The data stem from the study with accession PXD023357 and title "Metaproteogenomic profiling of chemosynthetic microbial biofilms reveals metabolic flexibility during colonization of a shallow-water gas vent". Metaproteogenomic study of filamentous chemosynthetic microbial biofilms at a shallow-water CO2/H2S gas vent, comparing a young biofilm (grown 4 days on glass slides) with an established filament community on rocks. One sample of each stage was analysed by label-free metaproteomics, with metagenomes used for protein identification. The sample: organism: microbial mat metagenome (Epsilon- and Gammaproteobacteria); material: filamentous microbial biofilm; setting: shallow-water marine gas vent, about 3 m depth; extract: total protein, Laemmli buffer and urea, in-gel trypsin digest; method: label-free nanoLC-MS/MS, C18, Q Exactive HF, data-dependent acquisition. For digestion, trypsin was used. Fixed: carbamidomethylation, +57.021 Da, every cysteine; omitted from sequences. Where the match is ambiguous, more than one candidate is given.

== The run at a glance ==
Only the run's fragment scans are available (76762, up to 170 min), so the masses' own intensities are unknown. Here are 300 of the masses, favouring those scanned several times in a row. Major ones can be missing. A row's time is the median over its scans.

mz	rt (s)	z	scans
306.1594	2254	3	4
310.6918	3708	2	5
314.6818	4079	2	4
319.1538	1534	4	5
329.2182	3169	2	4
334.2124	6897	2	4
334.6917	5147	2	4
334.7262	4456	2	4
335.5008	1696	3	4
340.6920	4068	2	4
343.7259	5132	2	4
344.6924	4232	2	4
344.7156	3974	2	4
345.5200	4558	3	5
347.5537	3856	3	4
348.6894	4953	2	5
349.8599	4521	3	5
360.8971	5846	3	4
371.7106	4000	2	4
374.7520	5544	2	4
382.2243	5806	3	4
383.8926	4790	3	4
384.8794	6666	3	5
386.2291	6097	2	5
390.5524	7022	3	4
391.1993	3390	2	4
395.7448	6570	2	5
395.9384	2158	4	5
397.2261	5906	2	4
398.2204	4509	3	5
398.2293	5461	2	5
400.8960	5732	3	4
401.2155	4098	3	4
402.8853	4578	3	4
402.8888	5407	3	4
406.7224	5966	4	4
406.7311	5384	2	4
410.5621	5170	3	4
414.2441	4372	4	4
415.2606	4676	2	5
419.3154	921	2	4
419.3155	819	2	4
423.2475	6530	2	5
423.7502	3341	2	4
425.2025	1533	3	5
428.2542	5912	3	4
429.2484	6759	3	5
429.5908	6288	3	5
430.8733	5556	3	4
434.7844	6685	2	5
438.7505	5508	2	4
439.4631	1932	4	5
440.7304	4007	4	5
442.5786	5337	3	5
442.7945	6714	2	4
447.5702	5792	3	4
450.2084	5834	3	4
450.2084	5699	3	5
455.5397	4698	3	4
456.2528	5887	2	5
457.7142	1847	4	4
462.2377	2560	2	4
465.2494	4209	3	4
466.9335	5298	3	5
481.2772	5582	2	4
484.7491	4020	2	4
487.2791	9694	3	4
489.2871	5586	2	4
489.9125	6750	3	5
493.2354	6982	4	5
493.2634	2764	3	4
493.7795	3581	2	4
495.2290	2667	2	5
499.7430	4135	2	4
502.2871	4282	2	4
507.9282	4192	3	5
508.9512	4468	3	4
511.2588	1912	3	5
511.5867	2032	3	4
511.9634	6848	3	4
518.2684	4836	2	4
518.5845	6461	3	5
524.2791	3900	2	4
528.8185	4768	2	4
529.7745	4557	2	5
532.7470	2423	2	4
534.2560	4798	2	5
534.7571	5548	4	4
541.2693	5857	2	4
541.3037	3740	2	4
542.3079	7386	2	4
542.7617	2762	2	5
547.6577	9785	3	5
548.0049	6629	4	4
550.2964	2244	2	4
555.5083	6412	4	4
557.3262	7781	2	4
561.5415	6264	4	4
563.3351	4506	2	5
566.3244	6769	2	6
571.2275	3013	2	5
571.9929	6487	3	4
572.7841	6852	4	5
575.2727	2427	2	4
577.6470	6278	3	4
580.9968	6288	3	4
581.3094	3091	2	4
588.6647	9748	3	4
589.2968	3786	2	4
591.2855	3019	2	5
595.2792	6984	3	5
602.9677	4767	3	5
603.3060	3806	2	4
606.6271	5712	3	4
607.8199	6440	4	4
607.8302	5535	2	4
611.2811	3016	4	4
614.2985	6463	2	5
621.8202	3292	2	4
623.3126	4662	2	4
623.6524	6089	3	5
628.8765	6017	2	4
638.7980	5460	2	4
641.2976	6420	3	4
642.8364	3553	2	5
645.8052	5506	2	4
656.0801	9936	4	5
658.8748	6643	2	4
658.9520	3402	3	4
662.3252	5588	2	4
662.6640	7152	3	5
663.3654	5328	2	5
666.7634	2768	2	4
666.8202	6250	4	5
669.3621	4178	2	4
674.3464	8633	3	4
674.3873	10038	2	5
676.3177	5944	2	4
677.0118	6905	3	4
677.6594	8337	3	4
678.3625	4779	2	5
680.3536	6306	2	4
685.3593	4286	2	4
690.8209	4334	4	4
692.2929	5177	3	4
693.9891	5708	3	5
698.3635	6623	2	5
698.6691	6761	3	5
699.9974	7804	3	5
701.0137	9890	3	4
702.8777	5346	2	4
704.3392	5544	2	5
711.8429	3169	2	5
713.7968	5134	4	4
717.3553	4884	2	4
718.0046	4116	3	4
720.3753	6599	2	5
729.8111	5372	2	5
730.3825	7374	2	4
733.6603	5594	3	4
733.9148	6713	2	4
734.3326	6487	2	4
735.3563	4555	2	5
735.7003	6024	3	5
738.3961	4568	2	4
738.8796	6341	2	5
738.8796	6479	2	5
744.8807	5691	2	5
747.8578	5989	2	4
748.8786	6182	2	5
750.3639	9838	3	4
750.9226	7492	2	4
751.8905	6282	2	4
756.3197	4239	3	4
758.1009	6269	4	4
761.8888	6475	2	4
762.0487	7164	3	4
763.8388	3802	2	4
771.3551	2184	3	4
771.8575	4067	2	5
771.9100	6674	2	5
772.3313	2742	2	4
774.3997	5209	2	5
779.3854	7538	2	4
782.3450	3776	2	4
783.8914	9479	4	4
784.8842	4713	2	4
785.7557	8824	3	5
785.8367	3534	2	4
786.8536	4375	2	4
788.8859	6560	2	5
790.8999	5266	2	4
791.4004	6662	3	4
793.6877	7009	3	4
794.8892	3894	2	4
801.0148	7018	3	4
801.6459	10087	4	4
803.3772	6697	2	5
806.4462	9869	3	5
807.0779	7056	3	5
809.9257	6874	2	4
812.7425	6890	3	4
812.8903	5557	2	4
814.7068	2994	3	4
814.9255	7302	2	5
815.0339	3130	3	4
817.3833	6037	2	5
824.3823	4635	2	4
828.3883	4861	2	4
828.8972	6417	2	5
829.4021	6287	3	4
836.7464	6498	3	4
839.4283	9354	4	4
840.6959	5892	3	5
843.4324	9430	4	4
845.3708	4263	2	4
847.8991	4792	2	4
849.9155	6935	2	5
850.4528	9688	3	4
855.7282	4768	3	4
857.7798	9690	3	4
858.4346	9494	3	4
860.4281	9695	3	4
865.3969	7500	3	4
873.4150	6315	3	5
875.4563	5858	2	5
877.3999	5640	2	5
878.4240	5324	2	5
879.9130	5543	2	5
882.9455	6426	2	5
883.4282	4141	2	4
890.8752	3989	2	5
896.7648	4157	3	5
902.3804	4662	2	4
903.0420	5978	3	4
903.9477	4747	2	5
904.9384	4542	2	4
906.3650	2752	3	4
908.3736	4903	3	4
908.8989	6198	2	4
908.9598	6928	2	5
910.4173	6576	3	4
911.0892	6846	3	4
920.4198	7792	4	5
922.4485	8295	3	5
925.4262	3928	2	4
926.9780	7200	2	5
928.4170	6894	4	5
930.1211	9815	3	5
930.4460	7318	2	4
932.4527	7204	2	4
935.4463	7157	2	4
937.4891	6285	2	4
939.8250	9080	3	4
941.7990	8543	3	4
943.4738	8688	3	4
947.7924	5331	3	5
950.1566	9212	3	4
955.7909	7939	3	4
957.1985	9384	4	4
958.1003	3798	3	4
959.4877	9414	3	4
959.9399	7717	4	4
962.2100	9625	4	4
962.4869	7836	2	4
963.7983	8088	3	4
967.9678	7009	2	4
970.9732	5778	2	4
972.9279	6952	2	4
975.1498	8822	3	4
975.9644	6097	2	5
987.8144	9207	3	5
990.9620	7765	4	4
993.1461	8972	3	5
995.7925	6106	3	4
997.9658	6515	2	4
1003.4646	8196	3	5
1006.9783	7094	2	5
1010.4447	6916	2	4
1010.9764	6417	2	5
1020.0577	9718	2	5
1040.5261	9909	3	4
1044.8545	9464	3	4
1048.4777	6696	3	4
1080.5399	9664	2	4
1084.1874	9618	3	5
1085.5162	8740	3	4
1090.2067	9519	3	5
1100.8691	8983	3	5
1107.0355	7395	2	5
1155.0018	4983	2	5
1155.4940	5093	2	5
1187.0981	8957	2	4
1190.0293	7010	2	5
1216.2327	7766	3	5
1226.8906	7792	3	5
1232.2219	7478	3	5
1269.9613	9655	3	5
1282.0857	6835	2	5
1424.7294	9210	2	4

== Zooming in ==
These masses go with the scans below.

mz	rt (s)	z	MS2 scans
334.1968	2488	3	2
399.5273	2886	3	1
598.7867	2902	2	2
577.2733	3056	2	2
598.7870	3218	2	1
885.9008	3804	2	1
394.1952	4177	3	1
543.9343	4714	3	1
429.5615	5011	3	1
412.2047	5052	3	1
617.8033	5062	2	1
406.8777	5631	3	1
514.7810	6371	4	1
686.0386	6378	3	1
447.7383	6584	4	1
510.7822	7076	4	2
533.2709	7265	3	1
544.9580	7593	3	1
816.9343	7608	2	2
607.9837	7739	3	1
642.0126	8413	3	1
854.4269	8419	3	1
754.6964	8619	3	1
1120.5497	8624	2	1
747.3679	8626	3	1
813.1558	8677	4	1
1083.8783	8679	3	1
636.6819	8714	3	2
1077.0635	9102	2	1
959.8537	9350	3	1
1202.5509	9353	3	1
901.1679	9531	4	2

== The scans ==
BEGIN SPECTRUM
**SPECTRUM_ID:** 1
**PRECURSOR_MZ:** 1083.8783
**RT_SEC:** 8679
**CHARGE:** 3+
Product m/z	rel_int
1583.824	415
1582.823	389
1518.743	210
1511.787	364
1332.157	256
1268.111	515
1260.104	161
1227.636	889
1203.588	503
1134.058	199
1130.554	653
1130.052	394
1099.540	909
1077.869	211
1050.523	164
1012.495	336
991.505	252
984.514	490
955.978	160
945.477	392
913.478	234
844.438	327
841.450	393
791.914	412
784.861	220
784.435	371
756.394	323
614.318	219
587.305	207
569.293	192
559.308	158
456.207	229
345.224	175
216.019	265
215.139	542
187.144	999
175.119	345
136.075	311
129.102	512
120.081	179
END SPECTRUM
Peptide: TLSDGLKEFGYQNDVAGNIKDGE(+14.02)YYLGIR
Confidence in the match: 0.80
Could also be: none found
Interpreted peaks:
120.08,imm. F
136.08,imm. Y
175.12,y1
187.14,a2
215.14,b2
345.22,y3
456.21,b5-H2O
559.31,a6
569.29,b6-H2O
587.31,b6
614.32,y10++
756.39,y13++
784.44,y6
784.86,b14++
791.91,y14++
841.45,y15++
844.44,b8
955.98,y17++
984.51,y8
991.51,b9
1012.50,y27+++
1077.87,parent-H2O+++
1099.54,y9
1130.05,y20++
1130.55,y20++ M+1
1203.59,y21++
1227.64,y10
1268.11,y22++
1332.16,y23++
1511.79,y13
1582.82,y14
1583.82,y14 M+1

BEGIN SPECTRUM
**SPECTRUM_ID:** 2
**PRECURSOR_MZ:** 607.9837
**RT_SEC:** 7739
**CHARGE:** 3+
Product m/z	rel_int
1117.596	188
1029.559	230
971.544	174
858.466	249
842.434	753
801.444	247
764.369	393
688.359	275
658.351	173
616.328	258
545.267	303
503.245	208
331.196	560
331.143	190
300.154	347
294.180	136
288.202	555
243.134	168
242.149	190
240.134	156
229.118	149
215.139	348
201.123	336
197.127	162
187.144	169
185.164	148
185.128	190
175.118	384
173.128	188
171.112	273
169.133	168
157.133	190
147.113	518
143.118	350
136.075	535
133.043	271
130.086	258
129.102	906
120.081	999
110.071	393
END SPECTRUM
Peptide: VACMGLAFKPNIDDLR with an M+2 precursor
Confidence in the match: 0.70
Could also be: none found
Interpreted peaks:
120.08,imm. F
133.04,imm. C(cam)
143.12,a2
171.11,b2
175.12,y1
242.15,internal GLA
288.20,y2
331.14,b3
842.43,y7
1117.60,y9

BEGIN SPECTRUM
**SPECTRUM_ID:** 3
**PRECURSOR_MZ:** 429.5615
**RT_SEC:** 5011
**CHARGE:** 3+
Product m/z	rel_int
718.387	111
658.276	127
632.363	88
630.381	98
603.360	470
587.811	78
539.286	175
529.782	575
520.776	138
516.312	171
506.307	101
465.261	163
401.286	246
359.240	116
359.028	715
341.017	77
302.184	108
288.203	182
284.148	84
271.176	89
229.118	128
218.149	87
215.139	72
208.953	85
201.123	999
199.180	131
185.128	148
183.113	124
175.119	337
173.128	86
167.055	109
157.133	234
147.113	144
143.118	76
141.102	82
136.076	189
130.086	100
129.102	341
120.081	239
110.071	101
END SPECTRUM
Peptide: unidentified

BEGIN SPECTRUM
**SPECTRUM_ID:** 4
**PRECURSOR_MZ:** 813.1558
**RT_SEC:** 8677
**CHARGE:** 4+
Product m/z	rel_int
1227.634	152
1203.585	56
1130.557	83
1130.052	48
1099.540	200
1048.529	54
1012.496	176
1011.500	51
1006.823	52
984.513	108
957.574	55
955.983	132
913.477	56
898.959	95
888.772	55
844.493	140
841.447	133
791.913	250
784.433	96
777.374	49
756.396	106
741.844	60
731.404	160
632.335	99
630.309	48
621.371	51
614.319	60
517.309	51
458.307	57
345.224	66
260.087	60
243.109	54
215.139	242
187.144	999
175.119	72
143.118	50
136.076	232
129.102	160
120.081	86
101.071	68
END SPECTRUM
Peptide: TLSDGLKEFGYQNDVAGNIKDGE(+14.02)YYLGIR
Confidence in the match: 0.55
Could also be: TLSDGLKEFGYQNDVAGNIKD(+14.02)GEYYLGIR, 0.25
Positional isomers that this scan does not fully resolve.
Interpreted peaks (first sequence):
101.07,imm. Q
120.08,imm. F
136.08,imm. Y
175.12,y1
187.14,a2
215.14,b2
243.11,internal QN
260.09,internal SDG
345.22,y3
458.31,y4
614.32,y10++
621.37,y5
756.40,y13++
784.43,y6
791.91,y14++
841.45,y15++
898.96,y16++
955.98,y17++
984.51,y8
1011.50,y18-NH3++
1012.50,y27+++
1048.53,b10
1099.54,y9
1130.05,y20++
1130.56,y20++ M+1
1203.59,y21++
1227.63,y10

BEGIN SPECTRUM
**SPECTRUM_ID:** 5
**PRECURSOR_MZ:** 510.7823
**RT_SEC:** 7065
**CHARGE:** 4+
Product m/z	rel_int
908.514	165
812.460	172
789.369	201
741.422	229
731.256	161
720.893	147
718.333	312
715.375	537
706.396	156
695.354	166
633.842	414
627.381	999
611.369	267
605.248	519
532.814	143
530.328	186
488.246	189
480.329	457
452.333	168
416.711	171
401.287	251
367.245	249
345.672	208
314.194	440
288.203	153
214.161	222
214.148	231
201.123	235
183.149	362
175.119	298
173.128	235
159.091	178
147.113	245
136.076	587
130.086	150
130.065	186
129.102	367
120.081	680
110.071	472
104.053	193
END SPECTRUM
Peptide: RPLIMYSDRPPLLESPR
Confidence in the match: 0.99
Could also be: none found
Interpreted peaks:
104.05,imm. M
136.08,imm. Y
175.12,y1
367.25,b3
452.33,a4
480.33,b4
488.25,y4
532.81,y9++
611.37,b5
633.84,y11++
715.38,y12++
908.51,y8

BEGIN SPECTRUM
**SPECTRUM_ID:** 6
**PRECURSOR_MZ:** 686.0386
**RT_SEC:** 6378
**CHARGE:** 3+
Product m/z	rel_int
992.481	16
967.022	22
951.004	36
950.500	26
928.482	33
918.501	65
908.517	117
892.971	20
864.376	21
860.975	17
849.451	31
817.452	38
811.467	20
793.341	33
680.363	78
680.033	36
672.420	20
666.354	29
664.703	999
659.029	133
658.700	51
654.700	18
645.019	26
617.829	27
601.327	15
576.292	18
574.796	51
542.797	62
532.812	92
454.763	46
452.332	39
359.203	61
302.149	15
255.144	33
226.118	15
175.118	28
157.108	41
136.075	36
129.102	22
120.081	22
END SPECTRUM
Against scan 5, this peptide measures about 15.99 Da heavier. Recurring here: that scan's y1, y8 and y9++.
Peptide: RPLIM(+15.99)YSDRPPLLESPR
Confidence in the match: 0.99
Could also be: none found
Interpreted peaks:
136.08,imm. Y
157.11,y1-H2O
175.12,y1
255.14,y2-NH3
359.20,y3
454.76,y8++
532.81,y9++
574.80,b9++
601.33,y5
664.70,parent-CH4SO+++
680.03,parent-H2O+++
680.36,parent-NH3+++
811.47,y7
849.45,b14++
892.97,b15++
908.52,y8
918.50,y16-CH4SO++
928.48,b8-CH4SO
950.50,y16++
951.00,y16++ M+1
992.48,b8

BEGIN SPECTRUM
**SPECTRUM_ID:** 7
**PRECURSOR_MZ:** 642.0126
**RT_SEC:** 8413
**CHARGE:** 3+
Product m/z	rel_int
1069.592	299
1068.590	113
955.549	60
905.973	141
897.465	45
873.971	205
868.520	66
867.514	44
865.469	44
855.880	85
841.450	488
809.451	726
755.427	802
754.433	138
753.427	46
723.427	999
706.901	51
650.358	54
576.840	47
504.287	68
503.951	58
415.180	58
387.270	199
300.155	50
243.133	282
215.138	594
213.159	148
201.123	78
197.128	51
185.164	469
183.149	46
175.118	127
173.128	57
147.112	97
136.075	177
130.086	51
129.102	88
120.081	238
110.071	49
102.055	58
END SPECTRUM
Peptide: no confident match

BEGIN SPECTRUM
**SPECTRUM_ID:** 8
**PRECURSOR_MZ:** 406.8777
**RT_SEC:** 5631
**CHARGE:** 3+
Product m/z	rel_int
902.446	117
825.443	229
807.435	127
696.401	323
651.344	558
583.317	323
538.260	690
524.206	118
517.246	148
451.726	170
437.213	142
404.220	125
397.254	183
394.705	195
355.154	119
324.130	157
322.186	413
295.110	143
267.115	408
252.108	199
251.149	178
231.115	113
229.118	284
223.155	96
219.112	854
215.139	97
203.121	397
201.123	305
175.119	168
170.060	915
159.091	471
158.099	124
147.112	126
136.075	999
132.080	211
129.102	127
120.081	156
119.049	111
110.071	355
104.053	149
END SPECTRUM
Peptide: YMVEIADHLK
Confidence in the match: 0.99
Could also be: none found
Interpreted peaks:
104.05,imm. M
110.07,imm. H
129.10,y1-H2O
136.08,imm. Y
147.11,y1
267.12,a2
295.11,b2
324.13,internal ADH
397.25,y3
404.22,y7-H2O++
437.21,internal IADH
583.32,y5
696.40,y6
807.44,y7-H2O
825.44,y7

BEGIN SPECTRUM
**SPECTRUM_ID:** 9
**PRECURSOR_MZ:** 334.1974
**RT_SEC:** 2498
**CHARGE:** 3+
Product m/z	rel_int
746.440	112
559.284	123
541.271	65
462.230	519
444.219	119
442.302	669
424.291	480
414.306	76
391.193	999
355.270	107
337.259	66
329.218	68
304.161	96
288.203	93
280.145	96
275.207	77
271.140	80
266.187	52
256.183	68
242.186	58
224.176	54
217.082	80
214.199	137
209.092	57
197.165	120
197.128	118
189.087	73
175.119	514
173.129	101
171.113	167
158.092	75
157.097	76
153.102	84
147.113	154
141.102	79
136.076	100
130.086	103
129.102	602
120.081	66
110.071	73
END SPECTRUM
Peptide: KLISPASER
Confidence in the match: 0.99
Could also be: none found
Interpreted peaks:
158.09,y1-NH3
175.12,y1
189.09,internal SE-CO
217.08,internal SE
224.18,b2-H2O
242.19,b2
271.14,y5-H2O++
280.15,y5++
304.16,y2
337.26,b3-H2O
355.27,b3
391.19,y3
414.31,a4
424.29,b4-H2O
442.30,b4
444.22,y4-H2O
462.23,y4
541.27,y5-H2O
559.28,y5

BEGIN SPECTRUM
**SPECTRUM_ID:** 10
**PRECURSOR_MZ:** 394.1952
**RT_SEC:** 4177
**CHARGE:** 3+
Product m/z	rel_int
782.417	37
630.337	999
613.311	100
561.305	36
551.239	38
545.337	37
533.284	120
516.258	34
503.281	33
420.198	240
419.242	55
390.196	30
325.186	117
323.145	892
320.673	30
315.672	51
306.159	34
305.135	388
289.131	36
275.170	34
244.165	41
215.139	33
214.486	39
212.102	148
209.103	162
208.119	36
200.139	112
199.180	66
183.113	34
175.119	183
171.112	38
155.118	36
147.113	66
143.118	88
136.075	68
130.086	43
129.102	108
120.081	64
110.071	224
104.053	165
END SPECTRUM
Peptide: HANPMPNLMR
Confidence in the match: 0.99
Could also be: none found
Interpreted peaks:
104.05,imm. M
110.07,imm. H
175.12,y1
209.10,b2
212.10,internal NP
289.13,y2-NH3
305.14,b3-H2O
306.16,y2
315.67,y5++
323.15,b3
325.19,internal PNL
419.24,y3
420.20,b4
516.26,y4-NH3
533.28,y4
551.24,b5
613.31,y5-NH3
630.34,y5

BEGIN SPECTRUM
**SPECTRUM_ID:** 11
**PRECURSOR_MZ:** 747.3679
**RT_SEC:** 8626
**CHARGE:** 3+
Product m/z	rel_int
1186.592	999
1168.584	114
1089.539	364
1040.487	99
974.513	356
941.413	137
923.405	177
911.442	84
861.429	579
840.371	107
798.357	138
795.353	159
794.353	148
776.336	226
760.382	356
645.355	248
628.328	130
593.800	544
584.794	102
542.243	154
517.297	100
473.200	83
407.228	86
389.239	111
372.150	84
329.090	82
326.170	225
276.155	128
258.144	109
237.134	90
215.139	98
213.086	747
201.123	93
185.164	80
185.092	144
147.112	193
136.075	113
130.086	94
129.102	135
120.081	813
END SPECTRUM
Peptide: LTQGCFSFLPDLTDQQIEK
Confidence in the match: 0.99
Could also be: none found
Interpreted peaks:
120.08,imm. F
129.10,y1-H2O
130.09,y1-NH3
147.11,y1
185.09,internal PD-CO
213.09,internal PD
215.14,b2
258.14,y2-H2O
276.16,y2
326.17,b3-NH3
372.15,internal DQQ
389.24,y3
473.20,internal TDQQ
517.30,y4
542.24,b5-H2O
584.79,y10-H2O++
593.80,y10++
628.33,y5-NH3
645.36,y5
760.38,y6
776.34,b7-H2O
794.35,b7
861.43,y7
923.41,b8-H2O
941.41,b8
974.51,y8
1089.54,y9
1168.58,y10-H2O
1186.59,y10

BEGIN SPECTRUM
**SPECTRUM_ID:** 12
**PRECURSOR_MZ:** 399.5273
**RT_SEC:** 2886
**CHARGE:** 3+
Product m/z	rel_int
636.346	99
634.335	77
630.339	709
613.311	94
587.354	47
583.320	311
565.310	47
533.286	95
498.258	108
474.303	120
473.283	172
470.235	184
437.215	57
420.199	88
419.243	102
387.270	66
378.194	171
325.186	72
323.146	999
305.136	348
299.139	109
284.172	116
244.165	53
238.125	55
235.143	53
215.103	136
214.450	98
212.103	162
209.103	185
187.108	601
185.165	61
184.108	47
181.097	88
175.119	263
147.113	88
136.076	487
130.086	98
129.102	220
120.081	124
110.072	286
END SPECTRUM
Relative to scan 10, this peptide measures about 16.00 Da heavier. The peaks in common include scan 10's b2, b3, b4, y1, y3, y4 and y5.
Peptide: HANPM(+15.99)PNLMR
Confidence in the match: 0.99
Could also be: none found
Interpreted peaks:
110.07,imm. H
175.12,y1
184.11,internal NP-CO
209.10,b2
212.10,internal NP
305.14,b3-H2O
323.15,b3
325.19,internal PNL
378.19,parent-CH4SO+++
419.24,y3
420.20,b4
533.29,y4
613.31,y5-NH3
630.34,y5

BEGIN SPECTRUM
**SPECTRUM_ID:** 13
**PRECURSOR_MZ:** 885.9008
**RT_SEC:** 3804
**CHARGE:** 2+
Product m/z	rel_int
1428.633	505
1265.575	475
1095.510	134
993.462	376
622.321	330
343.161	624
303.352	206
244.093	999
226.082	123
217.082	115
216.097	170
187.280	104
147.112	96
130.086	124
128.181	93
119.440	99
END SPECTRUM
Peptide: NEVYGNTGGQESGMSIK
Confidence in the match: 0.90
Could also be: none found
Interpreted peaks:
130.09,y1-NH3
147.11,y1
216.10,a2
217.08,internal ES
226.08,b2-H2O
244.09,b2
343.16,b3
622.32,y6
993.46,y10
1265.58,y13
1428.63,y14

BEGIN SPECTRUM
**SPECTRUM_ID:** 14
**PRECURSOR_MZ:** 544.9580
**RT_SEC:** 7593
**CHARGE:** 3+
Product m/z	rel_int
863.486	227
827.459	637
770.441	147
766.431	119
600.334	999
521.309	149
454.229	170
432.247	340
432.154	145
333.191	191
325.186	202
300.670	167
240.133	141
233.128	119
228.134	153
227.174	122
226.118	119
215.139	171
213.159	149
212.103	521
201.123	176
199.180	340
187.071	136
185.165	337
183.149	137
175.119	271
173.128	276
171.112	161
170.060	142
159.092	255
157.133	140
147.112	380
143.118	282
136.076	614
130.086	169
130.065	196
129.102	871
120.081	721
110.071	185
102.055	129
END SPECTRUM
Peptide: FGVSSASGIGGLPNIEK
Confidence in the match: 0.90
Could also be: none found
Interpreted peaks:
102.06,imm. E
120.08,imm. F
129.10,y1-H2O
130.09,y1-NH3
147.11,y1
228.13,internal GIG
300.67,y5++
325.19,internal LPN
454.23,internal PNIE
600.33,y5
770.44,y7
827.46,y8

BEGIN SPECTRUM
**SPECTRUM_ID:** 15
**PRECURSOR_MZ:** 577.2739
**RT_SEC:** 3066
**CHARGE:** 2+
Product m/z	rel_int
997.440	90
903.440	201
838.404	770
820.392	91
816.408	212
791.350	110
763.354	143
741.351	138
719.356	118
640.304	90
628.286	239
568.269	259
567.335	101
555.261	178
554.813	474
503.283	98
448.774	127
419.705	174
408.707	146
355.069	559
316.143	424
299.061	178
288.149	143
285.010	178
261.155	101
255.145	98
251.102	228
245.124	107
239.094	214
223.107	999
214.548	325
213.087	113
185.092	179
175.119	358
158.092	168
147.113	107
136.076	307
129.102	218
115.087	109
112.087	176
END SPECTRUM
Peptide: SYSPSEIENK
Confidence in the match: 0.99
Could also be: none found
Interpreted peaks:
129.10,y1-H2O
136.08,imm. Y
147.11,y1
223.11,a2
251.10,b2
261.16,y2
408.71,y7++
503.28,y4
568.27,parent-H2O++
719.36,y6
816.41,y7
903.44,y8

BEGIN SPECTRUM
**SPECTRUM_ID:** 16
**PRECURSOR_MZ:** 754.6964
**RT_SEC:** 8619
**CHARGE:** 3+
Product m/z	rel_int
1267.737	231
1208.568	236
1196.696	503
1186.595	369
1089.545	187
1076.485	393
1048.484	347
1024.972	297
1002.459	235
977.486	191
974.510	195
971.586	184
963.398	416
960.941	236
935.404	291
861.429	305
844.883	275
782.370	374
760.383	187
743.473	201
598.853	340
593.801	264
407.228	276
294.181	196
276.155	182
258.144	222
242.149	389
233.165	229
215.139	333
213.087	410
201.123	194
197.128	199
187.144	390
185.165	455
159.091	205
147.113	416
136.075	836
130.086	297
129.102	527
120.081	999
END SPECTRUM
Peptide: not identified

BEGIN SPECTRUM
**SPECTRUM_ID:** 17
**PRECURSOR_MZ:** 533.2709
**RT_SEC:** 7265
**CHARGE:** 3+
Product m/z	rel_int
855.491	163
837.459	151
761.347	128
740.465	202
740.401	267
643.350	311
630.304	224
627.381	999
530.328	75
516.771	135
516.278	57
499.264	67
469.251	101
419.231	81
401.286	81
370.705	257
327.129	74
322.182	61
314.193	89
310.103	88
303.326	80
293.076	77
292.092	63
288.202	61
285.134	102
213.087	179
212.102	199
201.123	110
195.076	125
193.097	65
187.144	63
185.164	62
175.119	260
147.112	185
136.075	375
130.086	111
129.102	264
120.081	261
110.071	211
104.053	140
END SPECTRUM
Peptide: HFTIMMPPPNVTGR
Confidence in the match: 0.99
Could also be: none found
Interpreted peaks:
104.05,imm. M
110.07,imm. H
120.08,imm. F
175.12,y1
285.13,b2
322.18,y6++
370.71,y7++
419.23,y8++
499.26,b4
630.30,b5
643.35,y6
740.40,y7
761.35,b6
837.46,y8
Probable second peptide in the scan: NPDIPELLR [z=2] - b2 212.10, y2 288.20, b3 327.13, y3 401.29, y4 530.33, y5 627.38, y6 740.47, y7 855.49

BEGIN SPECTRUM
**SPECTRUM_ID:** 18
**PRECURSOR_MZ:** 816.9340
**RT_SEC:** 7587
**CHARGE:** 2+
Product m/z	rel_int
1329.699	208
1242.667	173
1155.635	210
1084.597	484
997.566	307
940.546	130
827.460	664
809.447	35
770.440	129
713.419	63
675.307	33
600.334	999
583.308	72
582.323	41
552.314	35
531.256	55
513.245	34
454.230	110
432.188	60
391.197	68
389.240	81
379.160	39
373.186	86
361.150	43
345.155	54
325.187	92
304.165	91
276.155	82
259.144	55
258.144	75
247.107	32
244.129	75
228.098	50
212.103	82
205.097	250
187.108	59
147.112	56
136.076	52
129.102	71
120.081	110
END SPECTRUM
Same neutral mass as scan 14, in a different charge state and at about the same time. Recurring here: scan 14's y1, y5, y7 and y8.
Peptide: FGVSSASGIGGLPNIEK
Confidence in the match: 0.99
Could also be: none found
Interpreted peaks:
120.08,imm. F
129.10,y1-H2O
147.11,y1
187.11,internal VS
205.10,b2
212.10,internal PN
244.13,internal GVS
258.14,y2-H2O
276.16,y2
304.17,b3
325.19,internal LPN
373.19,b4-H2O
389.24,y3
391.20,b4
454.23,internal PNIE
531.26,b6-H2O
582.32,y5-H2O
583.31,y5-NH3
600.33,y5
675.31,b8-H2O
713.42,y6
770.44,y7
809.45,y8-H2O
827.46,y8
940.55,y9
997.57,y10
1084.60,y11
1155.64,y12
1242.67,y13
1329.70,y14

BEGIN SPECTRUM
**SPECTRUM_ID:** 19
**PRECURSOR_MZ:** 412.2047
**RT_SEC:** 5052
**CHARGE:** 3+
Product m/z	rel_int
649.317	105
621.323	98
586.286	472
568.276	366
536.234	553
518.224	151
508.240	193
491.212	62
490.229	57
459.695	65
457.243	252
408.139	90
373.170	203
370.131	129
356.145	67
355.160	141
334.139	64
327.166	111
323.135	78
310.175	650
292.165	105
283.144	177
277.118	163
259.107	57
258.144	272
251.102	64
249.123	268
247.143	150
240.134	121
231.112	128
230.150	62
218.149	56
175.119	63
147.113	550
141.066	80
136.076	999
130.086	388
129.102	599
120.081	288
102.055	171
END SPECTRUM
Peptide: KEDYLEFYK
Confidence in the match: 0.99
Could also be: none found
Interpreted peaks:
102.06,imm. E
120.08,imm. F
129.10,y1-H2O
130.09,y1-NH3
136.08,imm. Y
147.11,y1
230.15,a2
240.13,b2-H2O
249.12,internal EF-CO
258.14,b2
259.11,internal EF-H2O
277.12,internal EF
292.17,y2-H2O
310.18,y2
355.16,b3-H2O
356.15,b3-NH3
373.17,b3
408.14,internal EDY
457.24,y3
508.24,a4
518.22,b4-H2O
536.23,b4
568.28,y4-H2O
586.29,y4
621.32,a5
649.32,b5

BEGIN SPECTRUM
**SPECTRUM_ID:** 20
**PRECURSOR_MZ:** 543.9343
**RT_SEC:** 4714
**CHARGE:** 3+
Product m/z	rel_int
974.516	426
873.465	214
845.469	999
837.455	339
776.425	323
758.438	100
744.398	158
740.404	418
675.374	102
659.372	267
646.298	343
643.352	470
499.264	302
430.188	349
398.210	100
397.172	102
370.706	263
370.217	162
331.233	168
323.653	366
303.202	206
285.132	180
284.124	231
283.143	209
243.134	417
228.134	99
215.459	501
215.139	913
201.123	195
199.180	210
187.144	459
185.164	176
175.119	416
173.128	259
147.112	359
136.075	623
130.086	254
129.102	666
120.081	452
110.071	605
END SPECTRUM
Relative to scan 17, the neutral mass is about 31.99 Da heavier. The peaks in common include that scan's b2, b4, y1, y6, y7, y7++ and y8.
Peptide: HFTIM(+15.99)M(+15.99)PPPNVTGR
Confidence in the match: 0.99
Could also be: none found
Interpreted peaks:
110.07,imm. H
120.08,imm. F
175.12,y1
285.13,b2
323.65,b5++
370.71,y7++
397.17,b6++
499.26,b4
643.35,y6
646.30,b5
740.40,y7
837.46,y8

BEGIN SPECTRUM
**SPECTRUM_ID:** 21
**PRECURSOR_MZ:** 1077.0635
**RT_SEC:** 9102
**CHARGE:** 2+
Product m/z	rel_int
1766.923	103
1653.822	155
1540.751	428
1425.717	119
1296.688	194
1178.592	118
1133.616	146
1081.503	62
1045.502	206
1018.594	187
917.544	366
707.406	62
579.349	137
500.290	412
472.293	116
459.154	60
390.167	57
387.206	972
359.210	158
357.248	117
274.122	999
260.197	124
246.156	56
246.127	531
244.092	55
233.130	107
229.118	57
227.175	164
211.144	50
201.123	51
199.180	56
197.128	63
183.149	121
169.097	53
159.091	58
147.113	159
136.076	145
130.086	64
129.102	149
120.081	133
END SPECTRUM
Peptide: CIILIDEYDTPIQTAFLK
Confidence in the match: 0.99
Could also be: none found
Interpreted peaks:
120.08,imm. F
129.10,y1-H2O
130.09,y1-NH3
136.08,imm. Y
147.11,y1
183.15,internal PI-CO
199.18,internal II-CO
201.12,internal ID-CO
211.14,internal PI
227.18,internal II
229.12,internal ID
246.13,a2
260.20,y2
274.12,b2
359.21,a3
387.21,b3
472.29,a4
500.29,b4
579.35,y5
707.41,y6
917.54,y8
1018.59,y9
1133.62,y10
1296.69,y11
1425.72,y12
1540.75,y13
1653.82,y14
1766.92,y15

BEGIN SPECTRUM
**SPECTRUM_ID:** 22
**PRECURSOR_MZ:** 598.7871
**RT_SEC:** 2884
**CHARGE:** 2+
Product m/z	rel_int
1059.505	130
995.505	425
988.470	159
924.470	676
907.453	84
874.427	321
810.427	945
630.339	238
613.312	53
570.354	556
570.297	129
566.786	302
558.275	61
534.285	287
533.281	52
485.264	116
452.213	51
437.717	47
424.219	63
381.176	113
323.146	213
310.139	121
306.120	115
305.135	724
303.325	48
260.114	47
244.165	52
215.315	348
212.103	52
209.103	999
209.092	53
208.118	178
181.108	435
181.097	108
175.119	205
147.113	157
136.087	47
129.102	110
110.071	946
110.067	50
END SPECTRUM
Same neutral mass as scan 12, at another charge and at about the same time. Recurring here: scan 12's b2, b3, y1, y4 and y5.
Peptide: HANPM(+15.99)PNLMR
Confidence in the match: 0.99
Could also be: none found
Interpreted peaks:
110.07,imm. H
175.12,y1
181.11,a2
209.10,b2
212.10,internal NP
305.14,b3-H2O
306.12,b3-NH3
323.15,b3
437.72,y7++
533.28,y4
566.79,parent-CH4SO++
613.31,y5-NH3
630.34,y5
810.43,y7-CH4SO
874.43,y7
924.47,y8-CH4SO
988.47,y8
995.51,y9-CH4SO
1059.51,y9

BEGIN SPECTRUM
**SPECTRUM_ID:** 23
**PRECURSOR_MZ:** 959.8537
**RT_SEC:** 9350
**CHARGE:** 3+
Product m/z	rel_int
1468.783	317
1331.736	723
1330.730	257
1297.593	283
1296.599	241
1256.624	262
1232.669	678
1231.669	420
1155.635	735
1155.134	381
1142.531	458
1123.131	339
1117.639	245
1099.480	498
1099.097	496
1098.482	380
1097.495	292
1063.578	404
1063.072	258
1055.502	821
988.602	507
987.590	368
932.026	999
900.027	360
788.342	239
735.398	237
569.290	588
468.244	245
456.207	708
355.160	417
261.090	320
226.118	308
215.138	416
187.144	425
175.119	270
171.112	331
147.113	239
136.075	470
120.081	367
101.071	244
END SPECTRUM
Peptide: TPQEILAFDPALLHTM(+15.99)GITQLLSPVR
Confidence in the match: 0.90
Could also be: none found
Interpreted peaks:
101.07,imm. Q
120.08,imm. F
171.11,a2
175.12,y1
355.16,internal PQE
456.21,b4
468.24,internal PQEI
569.29,b5
735.40,b7-H2O
900.03,y17-CH4SO++
932.03,y17++
1063.07,y19++
1063.58,y19++ M+1
1123.13,y21-CH4SO++
1155.13,y21++
1155.64,y21++ M+1
1331.74,y12
1468.78,y13

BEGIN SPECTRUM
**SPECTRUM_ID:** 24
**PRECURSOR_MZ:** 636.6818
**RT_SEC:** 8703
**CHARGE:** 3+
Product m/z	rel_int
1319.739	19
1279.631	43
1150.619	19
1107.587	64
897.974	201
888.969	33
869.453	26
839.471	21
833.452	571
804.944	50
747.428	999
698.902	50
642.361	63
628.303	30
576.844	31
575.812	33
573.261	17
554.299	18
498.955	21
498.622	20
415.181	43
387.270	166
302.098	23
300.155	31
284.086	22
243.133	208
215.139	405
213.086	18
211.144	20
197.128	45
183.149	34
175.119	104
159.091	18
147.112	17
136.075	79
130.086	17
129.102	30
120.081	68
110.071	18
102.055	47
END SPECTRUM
Peptide: no confident match

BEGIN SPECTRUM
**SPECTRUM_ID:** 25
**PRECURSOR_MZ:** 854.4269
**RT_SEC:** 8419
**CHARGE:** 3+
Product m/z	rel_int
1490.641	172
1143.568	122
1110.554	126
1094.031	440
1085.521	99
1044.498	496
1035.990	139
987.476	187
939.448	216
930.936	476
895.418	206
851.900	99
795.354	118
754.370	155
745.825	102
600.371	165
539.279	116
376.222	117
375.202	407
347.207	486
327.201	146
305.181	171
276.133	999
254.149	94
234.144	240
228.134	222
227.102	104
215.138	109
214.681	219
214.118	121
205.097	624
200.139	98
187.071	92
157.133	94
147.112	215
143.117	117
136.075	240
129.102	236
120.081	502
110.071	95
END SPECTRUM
Peptide: FGAVVNIASIVGETGNAGQTNYAASK with a sodium ion in place of a proton (+21.982 Da); the site is not settled
Confidence in the match: 0.90
Could also be: none found
Interpreted peaks:
120.08,imm. F
129.10,y1-H2O
136.08,imm. Y
147.11,y1
200.14,internal NI-CO
205.10,b2
214.12,internal VN
228.13,internal NI
234.14,y2
276.13,b3
305.18,y3
327.20,internal VNI
347.21,a4
375.20,b4
376.22,y4
539.28,y5
745.83,y15++
754.37,y7
795.35,y16++
851.90,y17++
895.42,y18++
930.94,y19++
939.45,y9
987.48,y20++
1035.99,y21-NH3++
1044.50,y21++
1085.52,y22-NH3++
1094.03,y22++
1143.57,y23++
1490.64,y15

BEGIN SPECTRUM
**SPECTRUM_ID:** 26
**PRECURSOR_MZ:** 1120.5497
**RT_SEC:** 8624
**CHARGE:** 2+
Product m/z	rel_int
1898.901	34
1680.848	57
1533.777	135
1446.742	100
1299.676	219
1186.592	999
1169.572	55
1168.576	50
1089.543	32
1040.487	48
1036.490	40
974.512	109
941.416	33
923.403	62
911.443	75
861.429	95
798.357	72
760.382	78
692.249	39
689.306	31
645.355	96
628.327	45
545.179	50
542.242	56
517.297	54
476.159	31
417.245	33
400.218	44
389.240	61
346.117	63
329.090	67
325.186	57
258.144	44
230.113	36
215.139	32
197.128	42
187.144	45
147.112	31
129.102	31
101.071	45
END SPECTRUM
Same neutral mass as scan 11, in a different charge state and at about the same time. The peaks in common include scan 11's y3, y4, y5, y6, y7, y8, y9 and y10.
Peptide: LTQGCFSFLPDLTDQQIEK
Confidence in the match: 0.99
Could also be: none found
Interpreted peaks:
101.07,imm. Q
129.10,y1-H2O
147.11,y1
187.14,a2
197.13,b2-H2O
215.14,b2
230.11,internal TQ
258.14,y2-H2O
325.19,b3-H2O
346.12,internal QGC
389.24,y3
400.22,b4
517.30,y4
542.24,b5-H2O
628.33,y5-NH3
645.36,y5
689.31,b6-H2O
760.38,y6
861.43,y7
923.40,b8-H2O
941.42,b8
974.51,y8
1036.49,b9-H2O
1089.54,y9
1168.58,y10-H2O
1169.57,y10-NH3
1186.59,y10
1299.68,y11
1446.74,y12
1533.78,y13
1680.85,y14

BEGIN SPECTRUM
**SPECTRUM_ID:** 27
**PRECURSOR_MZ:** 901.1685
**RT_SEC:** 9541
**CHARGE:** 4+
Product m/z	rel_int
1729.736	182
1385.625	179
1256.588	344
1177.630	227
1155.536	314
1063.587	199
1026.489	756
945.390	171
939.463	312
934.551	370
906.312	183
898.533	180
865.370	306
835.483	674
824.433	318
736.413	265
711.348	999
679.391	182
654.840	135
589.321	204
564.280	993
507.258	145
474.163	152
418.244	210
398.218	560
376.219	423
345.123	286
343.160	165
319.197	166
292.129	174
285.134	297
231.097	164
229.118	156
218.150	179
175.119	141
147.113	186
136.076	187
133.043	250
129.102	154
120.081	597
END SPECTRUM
Peptide: no reliable match

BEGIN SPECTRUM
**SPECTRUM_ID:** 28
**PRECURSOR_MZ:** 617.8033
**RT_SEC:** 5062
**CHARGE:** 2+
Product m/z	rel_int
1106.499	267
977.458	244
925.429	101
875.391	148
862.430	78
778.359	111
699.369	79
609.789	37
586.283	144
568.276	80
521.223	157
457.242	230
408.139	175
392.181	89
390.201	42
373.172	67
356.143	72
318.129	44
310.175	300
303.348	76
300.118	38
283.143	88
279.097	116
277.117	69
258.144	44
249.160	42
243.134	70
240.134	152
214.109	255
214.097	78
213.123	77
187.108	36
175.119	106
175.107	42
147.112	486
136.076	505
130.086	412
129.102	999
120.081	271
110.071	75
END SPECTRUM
Same neutral mass as scan 19, in a different charge state and at about the same time. Shared peaks include that scan's b2, b3, y1, y2, y3 and y4.
Peptide: KEDYLEFYK
Confidence in the match: 0.99
Could also be: none found
Interpreted peaks:
120.08,imm. F
129.10,y1-H2O
130.09,y1-NH3
136.08,imm. Y
147.11,y1
240.13,b2-H2O
243.13,internal LE
258.14,b2
277.12,internal EF
279.10,internal DY
310.18,y2
356.14,b3-NH3
373.17,b3
390.20,internal LEF
392.18,internal DYL
408.14,internal EDY
457.24,y3
521.22,internal EDYL
568.28,y4-H2O
586.28,y4
699.37,y5
778.36,b6
862.43,y6
925.43,b7
977.46,y7
1106.50,y8

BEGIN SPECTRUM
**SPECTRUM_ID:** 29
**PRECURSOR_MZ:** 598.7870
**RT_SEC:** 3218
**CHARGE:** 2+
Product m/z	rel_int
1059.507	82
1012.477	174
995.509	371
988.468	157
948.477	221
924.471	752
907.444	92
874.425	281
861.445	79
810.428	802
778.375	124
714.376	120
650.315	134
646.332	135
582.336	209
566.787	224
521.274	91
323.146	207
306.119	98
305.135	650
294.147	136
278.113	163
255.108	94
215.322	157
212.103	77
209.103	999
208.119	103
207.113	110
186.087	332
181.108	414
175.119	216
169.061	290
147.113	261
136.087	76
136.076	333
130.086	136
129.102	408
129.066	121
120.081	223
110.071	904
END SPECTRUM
Same precursor as scan 22, but 6 min later. A modification may sit on another residue here, which would move the fragments between the two sites. Shared peaks include scan 22's b2, b3, y1, y7, y8 and y9.
Peptide: HANPMPNLM(+15.99)R
Confidence in the match: 0.95
Could also be: none found
Interpreted peaks:
110.07,imm. H
175.12,y1
181.11,a2
209.10,b2
305.14,b3-H2O
306.12,b3-NH3
323.15,b3
566.79,parent-CH4SO++
582.34,y5-CH4SO
646.33,y5
810.43,y7-CH4SO
874.43,y7
924.47,y8-CH4SO
988.47,y8
995.51,y9-CH4SO
1059.51,y9

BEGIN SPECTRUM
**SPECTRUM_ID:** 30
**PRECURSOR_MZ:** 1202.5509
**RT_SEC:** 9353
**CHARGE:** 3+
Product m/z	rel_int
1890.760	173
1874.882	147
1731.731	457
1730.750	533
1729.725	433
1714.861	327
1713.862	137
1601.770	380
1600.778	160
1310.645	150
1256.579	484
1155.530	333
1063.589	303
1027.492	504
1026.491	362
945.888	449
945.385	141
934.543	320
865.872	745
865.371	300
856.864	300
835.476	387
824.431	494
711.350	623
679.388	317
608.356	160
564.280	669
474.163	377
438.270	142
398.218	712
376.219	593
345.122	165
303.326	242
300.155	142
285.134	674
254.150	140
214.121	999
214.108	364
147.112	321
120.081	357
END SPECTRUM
Peptide: FHIPLAGVVENM(+15.99)SGFICPSCDTESDIFGMGTAK with an M+2 precursor
Confidence in the match: 0.70
Could also be: FHIPLAGVVENMSGFICP(+15.99)SCDTESDIFGMGTAK with an M+2 precursor, 0.20
Positional isomers that this scan does not fully resolve.
Interpreted peaks (first sequence):
120.08,imm. F
147.11,y1
285.13,b2
345.12,internal CPS
376.22,y4
398.22,b3
438.27,internal PLAGV
564.28,y6
608.36,b5
679.39,b6
711.35,y7
824.43,y8
835.48,b8
934.54,b9
1026.49,y10
1027.49,y10 M+1
1063.59,b10
1155.53,y11
1256.58,y12

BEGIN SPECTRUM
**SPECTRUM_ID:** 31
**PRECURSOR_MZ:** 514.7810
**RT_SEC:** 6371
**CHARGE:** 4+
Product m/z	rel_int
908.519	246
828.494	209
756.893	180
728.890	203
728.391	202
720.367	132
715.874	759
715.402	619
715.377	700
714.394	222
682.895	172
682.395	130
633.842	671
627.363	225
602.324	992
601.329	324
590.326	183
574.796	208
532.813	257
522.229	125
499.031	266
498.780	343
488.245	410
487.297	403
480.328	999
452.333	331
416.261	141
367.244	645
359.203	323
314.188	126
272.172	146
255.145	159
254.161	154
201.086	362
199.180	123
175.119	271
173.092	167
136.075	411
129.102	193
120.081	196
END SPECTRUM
Same neutral mass as scan 6, in a different charge state and at about the same time. Shared peaks include that scan's b9++, y1, y3, y5, y8 and y9++.
Peptide: RPLIM(+15.99)YSDRPPLLESPR
Confidence in the match: 0.99
Could also be: none found
Interpreted peaks:
136.08,imm. Y
175.12,y1
254.16,b2
255.15,y2-NH3
272.17,y2
314.19,b5++
359.20,y3
367.24,b3
452.33,a4
480.33,b4
488.25,y4
498.78,parent-CH4SO++++
499.03,parent-CH4SO++++ M+1
522.23,internal YSDR
532.81,y9++
574.80,b9++
590.33,y10++
601.33,y5
627.36,b5
633.84,y11++
715.38,y12++
715.87,y12++ M+1
728.39,b12++
728.89,b12++ M+1
908.52,y8

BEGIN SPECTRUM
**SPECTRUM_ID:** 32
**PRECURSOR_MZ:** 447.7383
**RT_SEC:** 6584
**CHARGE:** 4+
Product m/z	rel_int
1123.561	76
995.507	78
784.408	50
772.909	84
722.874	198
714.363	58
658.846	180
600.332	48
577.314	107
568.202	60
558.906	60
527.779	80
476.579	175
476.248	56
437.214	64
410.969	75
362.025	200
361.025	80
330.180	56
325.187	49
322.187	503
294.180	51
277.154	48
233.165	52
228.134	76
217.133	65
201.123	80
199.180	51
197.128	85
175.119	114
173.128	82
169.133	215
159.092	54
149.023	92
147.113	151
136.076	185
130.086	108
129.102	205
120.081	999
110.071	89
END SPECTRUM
Peptide: FPVQYVNRPHLDFR
Confidence in the match: 0.98
Could also be: none found
Interpreted peaks:
110.07,imm. H
120.08,imm. F
136.08,imm. Y
169.13,internal PV-CO
175.12,y1
197.13,internal PV
217.13,a2
228.13,internal VQ
322.19,y2
325.19,internal PVQ
410.97,y13++++
437.21,y3
527.78,y8++
577.31,y9++
658.85,y10++
714.36,y11-NH3++
722.87,y11++
784.41,y6

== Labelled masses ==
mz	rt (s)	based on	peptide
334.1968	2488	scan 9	KLISPASER
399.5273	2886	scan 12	HANPM(+15.99)PNLMR
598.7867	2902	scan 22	HANPM(+15.99)PNLMR
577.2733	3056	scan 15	SYSPSEIENK
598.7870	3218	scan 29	HANPMPNLM(+15.99)R
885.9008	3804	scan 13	NEVYGNTGGQESGMSIK
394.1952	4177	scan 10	HANPMPNLMR
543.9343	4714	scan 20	HFTIM(+15.99)M(+15.99)PPPNVTGR
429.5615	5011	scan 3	unlabelled
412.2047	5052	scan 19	KEDYLEFYK
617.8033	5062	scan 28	KEDYLEFYK
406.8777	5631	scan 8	YMVEIADHLK
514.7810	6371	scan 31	RPLIM(+15.99)YSDRPPLLESPR
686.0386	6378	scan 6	RPLIM(+15.99)YSDRPPLLESPR
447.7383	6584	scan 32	FPVQYVNRPHLDFR
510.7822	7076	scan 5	RPLIMYSDRPPLLESPR
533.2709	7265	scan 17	HFTIMMPPPNVTGR
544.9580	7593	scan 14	FGVSSASGIGGLPNIEK
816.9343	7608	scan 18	FGVSSASGIGGLPNIEK
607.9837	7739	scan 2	VACMGLAFKPNIDDLR with an M+2 precursor (uncertain)
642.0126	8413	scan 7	unlabelled
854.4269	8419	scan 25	FGAVVNIASIVGETGNAGQTNYAASK + a sodium ion in place of a proton (+21.982 Da) (site open)
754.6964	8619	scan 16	unlabelled
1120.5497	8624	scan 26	LTQGCFSFLPDLTDQQIEK
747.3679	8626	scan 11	LTQGCFSFLPDLTDQQIEK
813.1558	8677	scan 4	TLSDGLKEFGYQNDVAGNIKDGE(+14.02)YYLGIR (uncertain)
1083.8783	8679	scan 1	TLSDGLKEFGYQNDVAGNIKDGE(+14.02)YYLGIR (uncertain)
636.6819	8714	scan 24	unlabelled
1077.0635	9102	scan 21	CIILIDEYDTPIQTAFLK
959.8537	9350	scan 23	TPQEILAFDPALLHTM(+15.99)GITQLLSPVR
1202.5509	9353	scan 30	FHIPLAGVVENM(+15.99)SGFICPSCDTESDIFGMGTAK with an M+2 precursor (site uncertain)
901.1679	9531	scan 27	unlabelled